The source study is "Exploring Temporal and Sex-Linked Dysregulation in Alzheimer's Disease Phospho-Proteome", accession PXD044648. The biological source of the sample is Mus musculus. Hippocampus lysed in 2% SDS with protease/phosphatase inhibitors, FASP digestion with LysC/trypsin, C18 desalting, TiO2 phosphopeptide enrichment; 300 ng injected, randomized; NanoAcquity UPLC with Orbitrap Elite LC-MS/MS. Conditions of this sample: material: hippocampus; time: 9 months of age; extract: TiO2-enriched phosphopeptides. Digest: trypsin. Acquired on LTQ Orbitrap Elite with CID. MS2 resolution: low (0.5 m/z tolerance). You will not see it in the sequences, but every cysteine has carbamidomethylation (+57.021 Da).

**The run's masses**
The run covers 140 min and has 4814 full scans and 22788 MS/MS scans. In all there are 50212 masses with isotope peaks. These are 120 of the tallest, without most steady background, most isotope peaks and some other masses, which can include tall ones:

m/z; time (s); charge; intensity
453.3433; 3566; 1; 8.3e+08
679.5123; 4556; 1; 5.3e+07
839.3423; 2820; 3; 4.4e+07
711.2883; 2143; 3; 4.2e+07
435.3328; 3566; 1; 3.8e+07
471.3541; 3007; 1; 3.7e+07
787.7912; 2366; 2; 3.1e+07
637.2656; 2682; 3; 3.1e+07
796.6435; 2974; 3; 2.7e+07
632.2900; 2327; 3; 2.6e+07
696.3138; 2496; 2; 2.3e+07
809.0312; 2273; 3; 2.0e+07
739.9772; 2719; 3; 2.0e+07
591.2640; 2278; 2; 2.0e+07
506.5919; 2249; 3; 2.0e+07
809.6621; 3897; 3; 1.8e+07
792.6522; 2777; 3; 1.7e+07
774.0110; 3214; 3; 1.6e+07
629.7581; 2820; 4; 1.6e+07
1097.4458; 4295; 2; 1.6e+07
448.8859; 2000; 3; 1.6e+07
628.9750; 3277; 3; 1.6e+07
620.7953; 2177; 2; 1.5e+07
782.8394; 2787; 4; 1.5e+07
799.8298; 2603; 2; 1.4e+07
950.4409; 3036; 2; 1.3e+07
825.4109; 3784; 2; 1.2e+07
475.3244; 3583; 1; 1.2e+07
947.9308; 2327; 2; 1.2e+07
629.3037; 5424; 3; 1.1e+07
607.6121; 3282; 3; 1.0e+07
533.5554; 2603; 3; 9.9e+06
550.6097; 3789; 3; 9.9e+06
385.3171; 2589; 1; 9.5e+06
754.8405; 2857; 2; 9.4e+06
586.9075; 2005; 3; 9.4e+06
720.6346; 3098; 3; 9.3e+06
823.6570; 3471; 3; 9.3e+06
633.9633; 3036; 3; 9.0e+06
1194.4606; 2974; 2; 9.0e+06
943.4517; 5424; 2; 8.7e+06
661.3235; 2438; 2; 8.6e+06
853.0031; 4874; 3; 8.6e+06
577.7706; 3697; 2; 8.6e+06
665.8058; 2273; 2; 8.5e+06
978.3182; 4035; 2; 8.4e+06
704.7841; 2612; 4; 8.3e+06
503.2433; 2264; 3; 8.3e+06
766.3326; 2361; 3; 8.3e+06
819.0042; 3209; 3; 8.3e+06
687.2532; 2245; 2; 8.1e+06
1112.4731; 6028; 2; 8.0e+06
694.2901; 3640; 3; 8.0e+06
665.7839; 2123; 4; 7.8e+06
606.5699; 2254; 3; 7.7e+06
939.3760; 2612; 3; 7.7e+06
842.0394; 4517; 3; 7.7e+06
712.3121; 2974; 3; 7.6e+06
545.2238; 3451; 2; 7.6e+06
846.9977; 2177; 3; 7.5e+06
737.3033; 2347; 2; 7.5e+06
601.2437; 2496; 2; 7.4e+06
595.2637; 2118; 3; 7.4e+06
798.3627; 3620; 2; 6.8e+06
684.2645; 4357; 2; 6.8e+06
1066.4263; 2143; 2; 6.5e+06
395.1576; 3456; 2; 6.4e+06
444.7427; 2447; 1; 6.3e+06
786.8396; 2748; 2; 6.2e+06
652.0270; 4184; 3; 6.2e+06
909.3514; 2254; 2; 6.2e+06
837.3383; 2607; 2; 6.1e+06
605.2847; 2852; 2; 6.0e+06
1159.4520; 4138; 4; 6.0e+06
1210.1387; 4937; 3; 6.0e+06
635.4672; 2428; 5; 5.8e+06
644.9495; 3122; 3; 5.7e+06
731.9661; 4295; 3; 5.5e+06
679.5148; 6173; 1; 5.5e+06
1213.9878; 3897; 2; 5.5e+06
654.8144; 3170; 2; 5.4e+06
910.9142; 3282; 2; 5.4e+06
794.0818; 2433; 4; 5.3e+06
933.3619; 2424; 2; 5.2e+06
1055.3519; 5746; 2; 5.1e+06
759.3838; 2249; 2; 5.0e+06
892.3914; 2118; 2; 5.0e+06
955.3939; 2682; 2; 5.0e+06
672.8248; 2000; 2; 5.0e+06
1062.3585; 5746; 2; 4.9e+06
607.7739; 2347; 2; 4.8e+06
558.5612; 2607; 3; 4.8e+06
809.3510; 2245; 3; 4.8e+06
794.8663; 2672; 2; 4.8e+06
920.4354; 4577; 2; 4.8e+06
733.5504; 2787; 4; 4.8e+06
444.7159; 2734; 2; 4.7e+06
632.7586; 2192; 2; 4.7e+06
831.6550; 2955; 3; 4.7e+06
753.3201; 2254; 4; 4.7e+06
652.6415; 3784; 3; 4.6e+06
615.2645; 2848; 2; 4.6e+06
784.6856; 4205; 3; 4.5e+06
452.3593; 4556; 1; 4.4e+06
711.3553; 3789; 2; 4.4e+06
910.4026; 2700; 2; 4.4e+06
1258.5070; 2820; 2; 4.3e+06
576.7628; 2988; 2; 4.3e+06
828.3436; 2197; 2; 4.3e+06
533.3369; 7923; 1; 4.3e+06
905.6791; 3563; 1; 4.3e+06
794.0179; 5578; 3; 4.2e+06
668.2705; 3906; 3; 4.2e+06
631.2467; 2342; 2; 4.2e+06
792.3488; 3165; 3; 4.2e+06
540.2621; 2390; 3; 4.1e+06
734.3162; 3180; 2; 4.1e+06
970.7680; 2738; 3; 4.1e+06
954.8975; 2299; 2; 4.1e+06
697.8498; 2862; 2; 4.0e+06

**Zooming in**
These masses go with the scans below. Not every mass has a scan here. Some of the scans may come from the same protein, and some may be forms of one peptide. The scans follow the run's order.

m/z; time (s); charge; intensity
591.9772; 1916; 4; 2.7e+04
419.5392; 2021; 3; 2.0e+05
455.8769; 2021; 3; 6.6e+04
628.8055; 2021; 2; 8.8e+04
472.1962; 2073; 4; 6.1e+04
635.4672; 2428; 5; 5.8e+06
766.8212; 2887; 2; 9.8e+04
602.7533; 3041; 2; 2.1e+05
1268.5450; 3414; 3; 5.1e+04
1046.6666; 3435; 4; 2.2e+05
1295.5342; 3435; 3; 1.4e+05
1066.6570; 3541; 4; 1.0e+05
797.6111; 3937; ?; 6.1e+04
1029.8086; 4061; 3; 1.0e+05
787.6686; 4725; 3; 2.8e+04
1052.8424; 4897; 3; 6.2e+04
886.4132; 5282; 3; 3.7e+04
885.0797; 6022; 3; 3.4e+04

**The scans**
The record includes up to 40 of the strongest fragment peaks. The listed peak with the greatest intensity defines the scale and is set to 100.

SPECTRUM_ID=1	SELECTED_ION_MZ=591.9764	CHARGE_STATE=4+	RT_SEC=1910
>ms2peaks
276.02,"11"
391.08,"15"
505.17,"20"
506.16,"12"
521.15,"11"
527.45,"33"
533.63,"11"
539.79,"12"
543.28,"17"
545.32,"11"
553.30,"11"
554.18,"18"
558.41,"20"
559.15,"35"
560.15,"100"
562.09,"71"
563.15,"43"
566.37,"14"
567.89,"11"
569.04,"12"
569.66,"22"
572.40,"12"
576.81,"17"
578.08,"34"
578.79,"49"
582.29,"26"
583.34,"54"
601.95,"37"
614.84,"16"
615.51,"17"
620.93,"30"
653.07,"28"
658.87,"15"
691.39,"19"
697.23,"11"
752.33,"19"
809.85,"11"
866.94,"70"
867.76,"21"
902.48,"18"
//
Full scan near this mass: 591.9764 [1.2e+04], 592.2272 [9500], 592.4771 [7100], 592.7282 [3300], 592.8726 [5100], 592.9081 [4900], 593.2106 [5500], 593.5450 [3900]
Ranking: {"DCKEEENKS[Phospho]SSEGGDAGNDTR": 0.40, "DCKEEENKSS[Phospho]SEGGDAGNDTR": 0.40, "DCKEEENKSSS[Phospho]EGGDAGNDTR": 0.15}
Too few site-determining ions to place the modification firmly.
Peak assignments under the best match: {"276.02": "b2 or y2", "391.08": "y3", "505.17": "y4", "521.15": "b13+++", "539.79": "y11++", "545.32": "y5-NH3", "562.09": "y5", "567.89": "prec-H3PO4++++", "583.34": "y12++", "601.95": "b16+++", "752.33": "b12++", "866.94": "b15++", "902.48": "b16++"}

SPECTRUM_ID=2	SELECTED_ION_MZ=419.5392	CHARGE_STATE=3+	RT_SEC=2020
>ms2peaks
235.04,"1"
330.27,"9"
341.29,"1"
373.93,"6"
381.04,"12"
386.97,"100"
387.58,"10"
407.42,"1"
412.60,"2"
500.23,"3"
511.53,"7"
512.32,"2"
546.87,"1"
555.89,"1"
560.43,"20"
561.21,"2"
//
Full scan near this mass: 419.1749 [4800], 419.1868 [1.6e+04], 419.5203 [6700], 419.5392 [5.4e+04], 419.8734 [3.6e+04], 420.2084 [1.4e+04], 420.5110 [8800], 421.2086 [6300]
Ranking: {"HPPVS[Phospho]PGKTEK": 0.90}
Peak assignments: {"330.27": "y6++", "373.93": "y10+++", "386.97": "prec-H3PO4+++", "500.23": "b5-H3PO4", "560.43": "y10++"}

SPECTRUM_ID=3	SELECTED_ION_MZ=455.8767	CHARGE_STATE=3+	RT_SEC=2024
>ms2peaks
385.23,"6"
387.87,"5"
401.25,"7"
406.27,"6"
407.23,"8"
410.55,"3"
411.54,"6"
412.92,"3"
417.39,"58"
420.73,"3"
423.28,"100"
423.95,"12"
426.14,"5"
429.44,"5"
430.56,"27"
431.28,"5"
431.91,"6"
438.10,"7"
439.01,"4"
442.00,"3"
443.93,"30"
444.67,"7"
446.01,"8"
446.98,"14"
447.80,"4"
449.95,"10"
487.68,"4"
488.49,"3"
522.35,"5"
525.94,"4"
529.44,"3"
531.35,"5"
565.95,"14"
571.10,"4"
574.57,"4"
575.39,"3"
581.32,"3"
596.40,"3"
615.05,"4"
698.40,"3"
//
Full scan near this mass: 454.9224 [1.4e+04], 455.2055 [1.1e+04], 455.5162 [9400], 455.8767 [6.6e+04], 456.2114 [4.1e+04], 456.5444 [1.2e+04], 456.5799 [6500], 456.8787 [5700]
Ranking: {"HSS[Phospho]LSSSAKPER": 0.60, "HS[Phospho]SLSSSAKPER": 0.30}
Too few site-determining ions to place the modification firmly.
Peak assignments under the best match: {"401.25": "y3", "407.23": "b4-H3PO4", "423.28": "prec-H3PO4+++", "449.95": "prec-H2O+++", "529.44": "y4", "565.95": "y11-H3PO4++", "581.32": "b6-H3PO4"}

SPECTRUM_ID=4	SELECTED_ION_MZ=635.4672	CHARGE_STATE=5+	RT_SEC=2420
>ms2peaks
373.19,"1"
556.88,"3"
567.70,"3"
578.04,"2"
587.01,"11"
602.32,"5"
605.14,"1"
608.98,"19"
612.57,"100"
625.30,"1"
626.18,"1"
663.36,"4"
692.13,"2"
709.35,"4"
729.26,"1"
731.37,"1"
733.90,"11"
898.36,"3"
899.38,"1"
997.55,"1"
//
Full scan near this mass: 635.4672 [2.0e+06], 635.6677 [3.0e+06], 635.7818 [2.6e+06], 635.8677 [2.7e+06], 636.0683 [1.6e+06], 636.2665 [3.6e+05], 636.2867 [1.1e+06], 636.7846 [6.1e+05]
Ranking: {"MYAM[Oxidation]LPCGGIGVDSDTVWNEM[Oxidation]QSSS[Phospho]AVR": 0.10, "MYAM[Oxidation]LPCGGIGVDSDTVWNEM[Oxidation]QSS[Phospho]SAVR": 0.10, "MYAM[Oxidation]LPCGGIGVDS[Phospho]DTVWNEM[Oxidation]QSSSAVR": 0.10, "MYAM[Oxidation]LPCGGIGVDSDTVWNEM[Oxidation]QS[Phospho]SSAVR": 0.10}
Too few site-determining ions to place the modification firmly.
Peak assignments under the best match: none

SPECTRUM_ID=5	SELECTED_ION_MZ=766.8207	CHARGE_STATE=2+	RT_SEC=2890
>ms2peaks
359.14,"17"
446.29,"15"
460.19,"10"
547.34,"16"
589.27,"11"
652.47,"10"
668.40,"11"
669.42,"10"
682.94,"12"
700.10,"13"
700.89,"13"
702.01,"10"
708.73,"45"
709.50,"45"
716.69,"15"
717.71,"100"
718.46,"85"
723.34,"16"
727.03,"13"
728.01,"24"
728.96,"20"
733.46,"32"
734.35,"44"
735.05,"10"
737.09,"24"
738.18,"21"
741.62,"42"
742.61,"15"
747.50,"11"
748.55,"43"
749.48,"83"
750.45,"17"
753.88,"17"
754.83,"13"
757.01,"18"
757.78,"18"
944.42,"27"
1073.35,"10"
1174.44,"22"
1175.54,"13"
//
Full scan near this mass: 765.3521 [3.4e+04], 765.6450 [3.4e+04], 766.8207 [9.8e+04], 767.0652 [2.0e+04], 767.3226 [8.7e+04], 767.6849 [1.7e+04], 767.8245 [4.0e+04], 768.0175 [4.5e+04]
Ranking: {"NDETES[Phospho]TETSVLK": 0.80, "NDETEST[Phospho]ETSVLK": 0.15}
Too few site-determining ions to place the modification firmly.
Peak assignments under the best match: {"359.14": "b3", "446.29": "y4", "460.19": "b4", "547.34": "y5", "589.27": "b5", "652.47": "y11++", "700.89": "y12-H2O++", "717.71": "prec-H3PO4++", "757.78": "prec-H2O++", "944.42": "y8", "1073.35": "y9", "1174.44": "y10 or b10"}

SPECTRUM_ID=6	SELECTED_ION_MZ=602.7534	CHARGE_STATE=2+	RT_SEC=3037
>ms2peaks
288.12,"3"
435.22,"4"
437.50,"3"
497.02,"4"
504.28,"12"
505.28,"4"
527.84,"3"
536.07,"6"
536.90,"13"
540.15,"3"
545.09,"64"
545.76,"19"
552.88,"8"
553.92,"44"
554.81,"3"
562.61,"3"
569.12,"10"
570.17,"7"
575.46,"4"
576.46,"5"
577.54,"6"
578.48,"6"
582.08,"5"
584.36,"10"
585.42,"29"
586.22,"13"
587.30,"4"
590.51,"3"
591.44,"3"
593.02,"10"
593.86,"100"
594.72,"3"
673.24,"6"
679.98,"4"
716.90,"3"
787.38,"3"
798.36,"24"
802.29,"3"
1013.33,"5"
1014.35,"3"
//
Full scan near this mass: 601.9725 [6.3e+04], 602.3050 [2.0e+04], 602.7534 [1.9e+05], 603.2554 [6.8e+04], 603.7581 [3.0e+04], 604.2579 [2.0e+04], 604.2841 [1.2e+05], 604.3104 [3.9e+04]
Ranking: {"QSDSNAS[Phospho]FLR": 0.95}
Peak assignments: {"288.12": "y2", "435.22": "y3", "504.28": "y4-H3PO4", "505.28": "y4-H3PO4 13C", "553.92": "prec-H3PO4++", "575.46": "y5-H3PO4", "584.36": "y4-H2O", "585.42": "b6-H2O or y4-NH3", "593.86": "prec-H2O++", "673.24": "y5", "787.38": "y6", "1013.33": "b9-NH3", "1014.35": "b9-NH3 13C"}

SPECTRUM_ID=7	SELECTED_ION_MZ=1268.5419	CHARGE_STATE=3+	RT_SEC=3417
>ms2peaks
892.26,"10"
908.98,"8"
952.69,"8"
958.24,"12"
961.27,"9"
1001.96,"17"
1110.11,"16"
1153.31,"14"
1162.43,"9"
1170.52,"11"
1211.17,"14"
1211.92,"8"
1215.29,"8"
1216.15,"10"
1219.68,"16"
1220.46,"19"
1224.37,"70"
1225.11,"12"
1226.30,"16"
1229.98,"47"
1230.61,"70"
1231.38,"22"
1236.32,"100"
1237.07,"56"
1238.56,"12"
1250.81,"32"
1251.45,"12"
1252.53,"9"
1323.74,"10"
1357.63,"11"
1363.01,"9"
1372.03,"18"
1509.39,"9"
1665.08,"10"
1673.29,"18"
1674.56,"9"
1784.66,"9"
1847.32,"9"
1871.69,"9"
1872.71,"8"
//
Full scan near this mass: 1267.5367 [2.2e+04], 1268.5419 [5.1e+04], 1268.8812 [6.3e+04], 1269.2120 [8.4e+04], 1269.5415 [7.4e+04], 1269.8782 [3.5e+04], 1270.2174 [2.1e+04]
Ranking: {"ETTQPETCDGHGCETVSPSNSATPVSLGVQS[Phospho]PEHK": 0.65, "ETTQPETCDGHGCETVSPSNSATPVS[Phospho]LGVQSPEHK": 0.10}
Too few site-determining ions to place the modification firmly.
Peak assignments under the best match: {"952.69": "y19-H3PO4++", "958.24": "y18++", "961.27": "y8", "1001.96": "y19++ or y20-H3PO4++", "1224.37": "b23++", "1236.32": "prec-H3PO4+++", "1237.07": "y23-H2O++", "1238.56": "b11-H2O", "1357.63": "y12", "1372.03": "y26++", "1509.39": "y28++", "1784.66": "b16-H2O", "1871.69": "b17-H2O", "1872.71": "b17-H2O 13C"}

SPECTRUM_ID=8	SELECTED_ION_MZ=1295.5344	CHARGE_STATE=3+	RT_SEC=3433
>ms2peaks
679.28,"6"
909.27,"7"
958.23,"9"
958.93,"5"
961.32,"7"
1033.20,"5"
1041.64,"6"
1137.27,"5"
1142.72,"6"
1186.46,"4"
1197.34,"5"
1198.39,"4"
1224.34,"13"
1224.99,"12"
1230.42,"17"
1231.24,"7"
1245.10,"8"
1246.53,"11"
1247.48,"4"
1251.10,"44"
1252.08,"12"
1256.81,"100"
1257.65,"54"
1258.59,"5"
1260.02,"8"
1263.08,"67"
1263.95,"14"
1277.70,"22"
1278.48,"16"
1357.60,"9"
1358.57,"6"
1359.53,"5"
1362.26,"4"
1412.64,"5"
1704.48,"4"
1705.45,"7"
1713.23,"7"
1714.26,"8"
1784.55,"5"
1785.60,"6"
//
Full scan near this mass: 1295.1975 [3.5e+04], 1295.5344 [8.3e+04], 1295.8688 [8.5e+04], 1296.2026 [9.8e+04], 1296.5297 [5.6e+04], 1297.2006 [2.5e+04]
Ranking: unknown

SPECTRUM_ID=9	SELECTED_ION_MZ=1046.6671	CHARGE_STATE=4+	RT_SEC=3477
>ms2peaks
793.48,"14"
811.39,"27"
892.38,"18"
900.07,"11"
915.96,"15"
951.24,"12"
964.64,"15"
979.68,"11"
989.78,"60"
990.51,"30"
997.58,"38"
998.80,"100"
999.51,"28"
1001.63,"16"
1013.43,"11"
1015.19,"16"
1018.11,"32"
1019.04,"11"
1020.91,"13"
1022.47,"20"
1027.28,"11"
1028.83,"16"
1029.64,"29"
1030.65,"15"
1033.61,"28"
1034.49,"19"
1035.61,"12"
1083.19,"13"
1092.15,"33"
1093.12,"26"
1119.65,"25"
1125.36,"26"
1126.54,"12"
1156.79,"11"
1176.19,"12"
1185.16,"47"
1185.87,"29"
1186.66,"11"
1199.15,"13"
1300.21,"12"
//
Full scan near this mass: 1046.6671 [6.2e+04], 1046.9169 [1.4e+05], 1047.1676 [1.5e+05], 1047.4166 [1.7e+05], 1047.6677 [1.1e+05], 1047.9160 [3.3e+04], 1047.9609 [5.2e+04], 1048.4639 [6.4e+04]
Ranking: none found

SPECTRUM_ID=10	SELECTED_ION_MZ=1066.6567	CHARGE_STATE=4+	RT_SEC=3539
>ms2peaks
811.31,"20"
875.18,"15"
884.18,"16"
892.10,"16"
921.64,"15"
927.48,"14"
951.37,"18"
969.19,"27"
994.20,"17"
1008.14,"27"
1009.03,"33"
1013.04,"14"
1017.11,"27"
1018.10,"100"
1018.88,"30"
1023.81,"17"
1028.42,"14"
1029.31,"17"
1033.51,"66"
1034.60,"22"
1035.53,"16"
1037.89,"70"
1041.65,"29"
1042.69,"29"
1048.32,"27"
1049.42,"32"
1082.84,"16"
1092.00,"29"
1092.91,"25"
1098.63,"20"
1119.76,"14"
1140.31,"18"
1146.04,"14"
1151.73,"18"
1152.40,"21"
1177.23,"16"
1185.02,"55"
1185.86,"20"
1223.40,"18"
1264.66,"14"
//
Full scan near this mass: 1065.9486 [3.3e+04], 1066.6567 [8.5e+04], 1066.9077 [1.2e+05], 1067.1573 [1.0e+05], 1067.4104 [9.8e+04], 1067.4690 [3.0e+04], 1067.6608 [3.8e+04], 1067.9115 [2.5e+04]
Ranking: no confident match

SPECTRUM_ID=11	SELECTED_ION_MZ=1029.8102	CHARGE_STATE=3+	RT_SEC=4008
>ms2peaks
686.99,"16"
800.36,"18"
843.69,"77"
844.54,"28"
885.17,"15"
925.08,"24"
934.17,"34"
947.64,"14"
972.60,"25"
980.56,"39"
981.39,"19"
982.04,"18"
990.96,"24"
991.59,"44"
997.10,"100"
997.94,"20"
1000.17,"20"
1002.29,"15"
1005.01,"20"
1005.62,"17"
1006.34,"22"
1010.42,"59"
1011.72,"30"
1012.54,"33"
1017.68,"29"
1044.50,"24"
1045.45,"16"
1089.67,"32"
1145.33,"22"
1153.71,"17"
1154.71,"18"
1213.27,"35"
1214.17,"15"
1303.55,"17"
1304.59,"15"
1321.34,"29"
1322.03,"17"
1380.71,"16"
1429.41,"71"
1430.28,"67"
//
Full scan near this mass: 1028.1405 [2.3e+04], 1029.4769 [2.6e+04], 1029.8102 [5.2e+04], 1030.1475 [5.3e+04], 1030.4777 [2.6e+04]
Ranking: {"TQSESETQESLT[Phospho]PSEVTKPFPPSDASVK with an M+1 precursor": 0.70, "TQSESETQES[Phospho]LTPSEVTKPFPPSDASVK with an M+1 precursor": 0.10, "TQSESETQESLTPS[Phospho]EVTKPFPPSDASVK with an M+1 precursor": 0.05}
Too few site-determining ions to place the modification firmly.
Peak assignments under the best match: {"686.99": "y13++", "800.36": "y8", "843.69": "y16++", "885.17": "y17-H3PO4++", "925.08": "y17-H2O++", "934.17": "y17++", "947.64": "y9", "990.96": "y18++", "997.10": "prec-H3PO4+++", "1044.50": "y10", "1045.45": "y10 13C", "1153.71": "y21-H2O++", "1154.71": "y11-H2O", "1213.27": "y22++", "1303.55": "b12-H3PO4", "1304.59": "b12-H3PO4 13C", "1321.34": "y24++", "1429.41": "y26++"}

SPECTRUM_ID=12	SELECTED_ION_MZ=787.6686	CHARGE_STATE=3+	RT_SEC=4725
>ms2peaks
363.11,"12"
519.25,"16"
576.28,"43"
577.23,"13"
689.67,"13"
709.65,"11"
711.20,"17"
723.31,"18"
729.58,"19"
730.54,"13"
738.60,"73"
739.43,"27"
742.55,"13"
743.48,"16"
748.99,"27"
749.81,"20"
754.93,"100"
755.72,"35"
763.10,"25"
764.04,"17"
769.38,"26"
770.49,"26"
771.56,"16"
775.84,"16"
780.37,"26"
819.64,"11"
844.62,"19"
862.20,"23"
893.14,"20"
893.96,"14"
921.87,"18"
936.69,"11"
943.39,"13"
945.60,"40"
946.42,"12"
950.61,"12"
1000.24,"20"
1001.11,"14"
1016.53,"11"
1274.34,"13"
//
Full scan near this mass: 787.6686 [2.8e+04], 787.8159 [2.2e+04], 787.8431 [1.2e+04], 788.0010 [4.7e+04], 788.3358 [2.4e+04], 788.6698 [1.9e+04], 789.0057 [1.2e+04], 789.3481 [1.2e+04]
Ranking: {"NDLQS[Phospho]PTEHISDYGFGGVMGR with an M+1 precursor": 0.55, "N[Deamidated]DLQSPT[Phospho]EHISDYGFGGVMGR": 0.20, "NDLQSPTEHIS[Phospho]DYGFGGVMGR with an M+1 precursor": 0.10, "NDLQ[Deamidated]SPT[Phospho]EHISDYGFGGVMGR": 0.05}
Peak assignments under the best match: {"363.11": "y3", "519.25": "y5", "576.28": "y6", "577.23": "y6 13C", "709.65": "b12++", "711.20": "y19+++", "723.31": "y7", "754.93": "prec-H3PO4+++", "763.10": "y14++", "780.37": "y8", "819.64": "b14++", "862.20": "y16++", "893.14": "b15++", "943.39": "y9", "945.60": "y17++"}

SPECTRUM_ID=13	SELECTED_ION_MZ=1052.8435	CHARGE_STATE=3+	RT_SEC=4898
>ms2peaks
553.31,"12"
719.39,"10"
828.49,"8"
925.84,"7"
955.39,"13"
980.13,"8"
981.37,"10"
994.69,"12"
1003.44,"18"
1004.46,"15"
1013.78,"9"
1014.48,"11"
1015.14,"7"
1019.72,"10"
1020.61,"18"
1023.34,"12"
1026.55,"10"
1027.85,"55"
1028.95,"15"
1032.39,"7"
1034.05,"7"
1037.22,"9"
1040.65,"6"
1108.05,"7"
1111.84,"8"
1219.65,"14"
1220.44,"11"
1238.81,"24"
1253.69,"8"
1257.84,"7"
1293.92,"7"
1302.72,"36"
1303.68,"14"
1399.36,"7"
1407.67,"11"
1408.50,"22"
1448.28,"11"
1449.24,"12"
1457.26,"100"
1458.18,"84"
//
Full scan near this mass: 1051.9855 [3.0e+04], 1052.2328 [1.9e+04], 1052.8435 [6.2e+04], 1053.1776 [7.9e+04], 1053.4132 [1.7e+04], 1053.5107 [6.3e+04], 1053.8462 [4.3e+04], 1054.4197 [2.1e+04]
Ranking: {"VQPPSPLPSSIDSNSS[Phospho]PEEATQFQPIVPK": 0.35, "VQPPSPLPSSIDSNS[Phospho]SPEEATQFQPIVPK": 0.10}
Too few site-determining ions to place the modification firmly.
Peak assignments under the best match: {"553.31": "y5", "719.39": "b7", "828.49": "y7", "1015.14": "b19++", "1020.61": "prec-H3PO4+++", "1027.85": "y18++", "1040.65": "y9-NH3", "1219.65": "y22++", "1238.81": "b23++", "1253.69": "b24-H3PO4++", "1257.84": "y11", "1302.72": "b24++", "1407.67": "b26++ or y26-H2O++", "1408.50": "b27-H3PO4++ or y26-NH3++", "1448.28": "b27-H2O++", "1457.26": "b27++"}

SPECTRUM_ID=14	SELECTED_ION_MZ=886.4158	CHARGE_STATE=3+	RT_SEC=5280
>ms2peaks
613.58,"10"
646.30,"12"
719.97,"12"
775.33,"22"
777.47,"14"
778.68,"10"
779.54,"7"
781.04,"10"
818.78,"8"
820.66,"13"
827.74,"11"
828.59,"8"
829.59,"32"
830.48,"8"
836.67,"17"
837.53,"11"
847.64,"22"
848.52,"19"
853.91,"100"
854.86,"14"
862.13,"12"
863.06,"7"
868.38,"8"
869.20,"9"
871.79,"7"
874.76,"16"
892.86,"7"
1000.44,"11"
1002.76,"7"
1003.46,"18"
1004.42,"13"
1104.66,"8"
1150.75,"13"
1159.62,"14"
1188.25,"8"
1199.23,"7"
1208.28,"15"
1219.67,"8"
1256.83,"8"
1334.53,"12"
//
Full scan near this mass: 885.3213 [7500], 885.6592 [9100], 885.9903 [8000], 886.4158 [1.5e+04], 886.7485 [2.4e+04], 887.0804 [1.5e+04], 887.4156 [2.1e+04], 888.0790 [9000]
Ranking: {"IEDS[Phospho]QPHIPLIDDTDLEEDAALK": 0.99}
Peak assignments: {"613.58": "b11-H3PO4++", "646.30": "y6", "719.97": "b12++", "775.33": "y7", "777.47": "b13++", "781.04": "y14++", "818.78": "b14-H2O++", "827.74": "b14++", "829.59": "y15++", "836.67": "b15-H3PO4++", "853.91": "prec-H3PO4+++", "869.20": "b7-H2O", "892.86": "b16-H3PO4++", "1000.44": "b8", "1003.46": "y9", "1004.42": "y9 13C", "1104.66": "y10", "1150.75": "y20++ or b21-H3PO4++", "1208.28": "y21++", "1219.67": "y11", "1334.53": "y12"}

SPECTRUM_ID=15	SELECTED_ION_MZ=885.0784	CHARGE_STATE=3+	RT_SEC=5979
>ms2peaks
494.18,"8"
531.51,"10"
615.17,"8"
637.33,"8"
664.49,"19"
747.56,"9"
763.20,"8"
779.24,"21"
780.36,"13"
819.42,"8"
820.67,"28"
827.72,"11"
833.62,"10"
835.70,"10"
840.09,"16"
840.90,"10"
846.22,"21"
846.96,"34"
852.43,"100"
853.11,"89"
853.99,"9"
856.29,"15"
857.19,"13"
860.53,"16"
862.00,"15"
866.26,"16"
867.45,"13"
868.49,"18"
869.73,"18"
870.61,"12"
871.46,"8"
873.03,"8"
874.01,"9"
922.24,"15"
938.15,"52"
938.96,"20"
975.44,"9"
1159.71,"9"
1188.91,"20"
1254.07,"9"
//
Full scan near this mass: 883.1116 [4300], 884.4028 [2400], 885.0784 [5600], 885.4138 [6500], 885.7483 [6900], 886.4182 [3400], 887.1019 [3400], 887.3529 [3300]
Ranking: {"SHLVNEVPVLAS[Phospho]PDLLS[Phospho]EVSEMK": 0.70, "SHLVNEVPVLAS[Phospho]PDLLSEVS[Phospho]EMK": 0.20}
Too few site-determining ions to place the modification firmly.
Peak assignments under the best match: {"494.18": "y4", "615.17": "b12-H3PO4++ or y11-H3PO4++", "664.49": "y11++", "779.24": "b7", "780.36": "b7 13C", "840.09": "y14++", "852.43": "prec-H3PO4+++", "856.29": "y22+++", "874.01": "b16-H2O++", "938.15": "y16++", "975.44": "b9", "1159.71": "b11", "1188.91": "b21++", "1254.07": "b22++"}

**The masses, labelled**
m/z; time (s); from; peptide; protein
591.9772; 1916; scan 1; DCKEEENKS[Phospho]SSEGGDAGNDTR (site uncertain); Hdgfl3
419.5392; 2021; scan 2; HPPVS[Phospho]PGKTEK; Ank2
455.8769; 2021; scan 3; HSS[Phospho]LSSSAKPER (site uncertain); Ank2
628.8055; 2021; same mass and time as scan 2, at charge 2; HPPVS[Phospho]PGKTEK; Ank2
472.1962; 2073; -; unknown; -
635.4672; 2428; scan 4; MYAM[Oxidation]LPCGGIGVDSDTVWNEM[Oxidation]QSSS[Phospho]AVR (only a guess); Hdac5, if the peptide is right
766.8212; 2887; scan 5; NDETES[Phospho]TETSVLK (site uncertain); Ank2
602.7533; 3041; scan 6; QSDSNAS[Phospho]FLR; a variant or close relative of Ank2
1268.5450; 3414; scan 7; ETTQPETCDGHGCETVSPSNSATPVSLGVQS[Phospho]PEHK (uncertain); Ank2, if the peptide is right
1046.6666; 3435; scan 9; unknown; -
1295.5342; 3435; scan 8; unknown; -
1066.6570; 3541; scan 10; unknown; -
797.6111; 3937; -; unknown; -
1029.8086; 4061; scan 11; TQSESETQESLT[Phospho]PSEVTKPFPPSDASVK with an M+1 precursor (site uncertain); Ank2
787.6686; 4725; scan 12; NDLQS[Phospho]PTEHISDYGFGGVMGR with an M+1 precursor (modification uncertain); Srgap3
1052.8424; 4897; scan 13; VQPPSPLPSSIDSNSS[Phospho]PEEATQFQPIVPK (only a guess); Ank2, if the peptide is right
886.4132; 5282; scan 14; IEDS[Phospho]QPHIPLIDDTDLEEDAALK; Atp2b2
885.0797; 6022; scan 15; SHLVNEVPVLAS[Phospho]PDLLS[Phospho]EVSEMK (site uncertain); Ank2

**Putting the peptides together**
- Scans 2, 3, 5, 6, 11 and 15: 6 peptides of Ankyrin-2 (Ank2, Q8C8R3) or of its close relatives. Scans 7 and 13 may belong here too.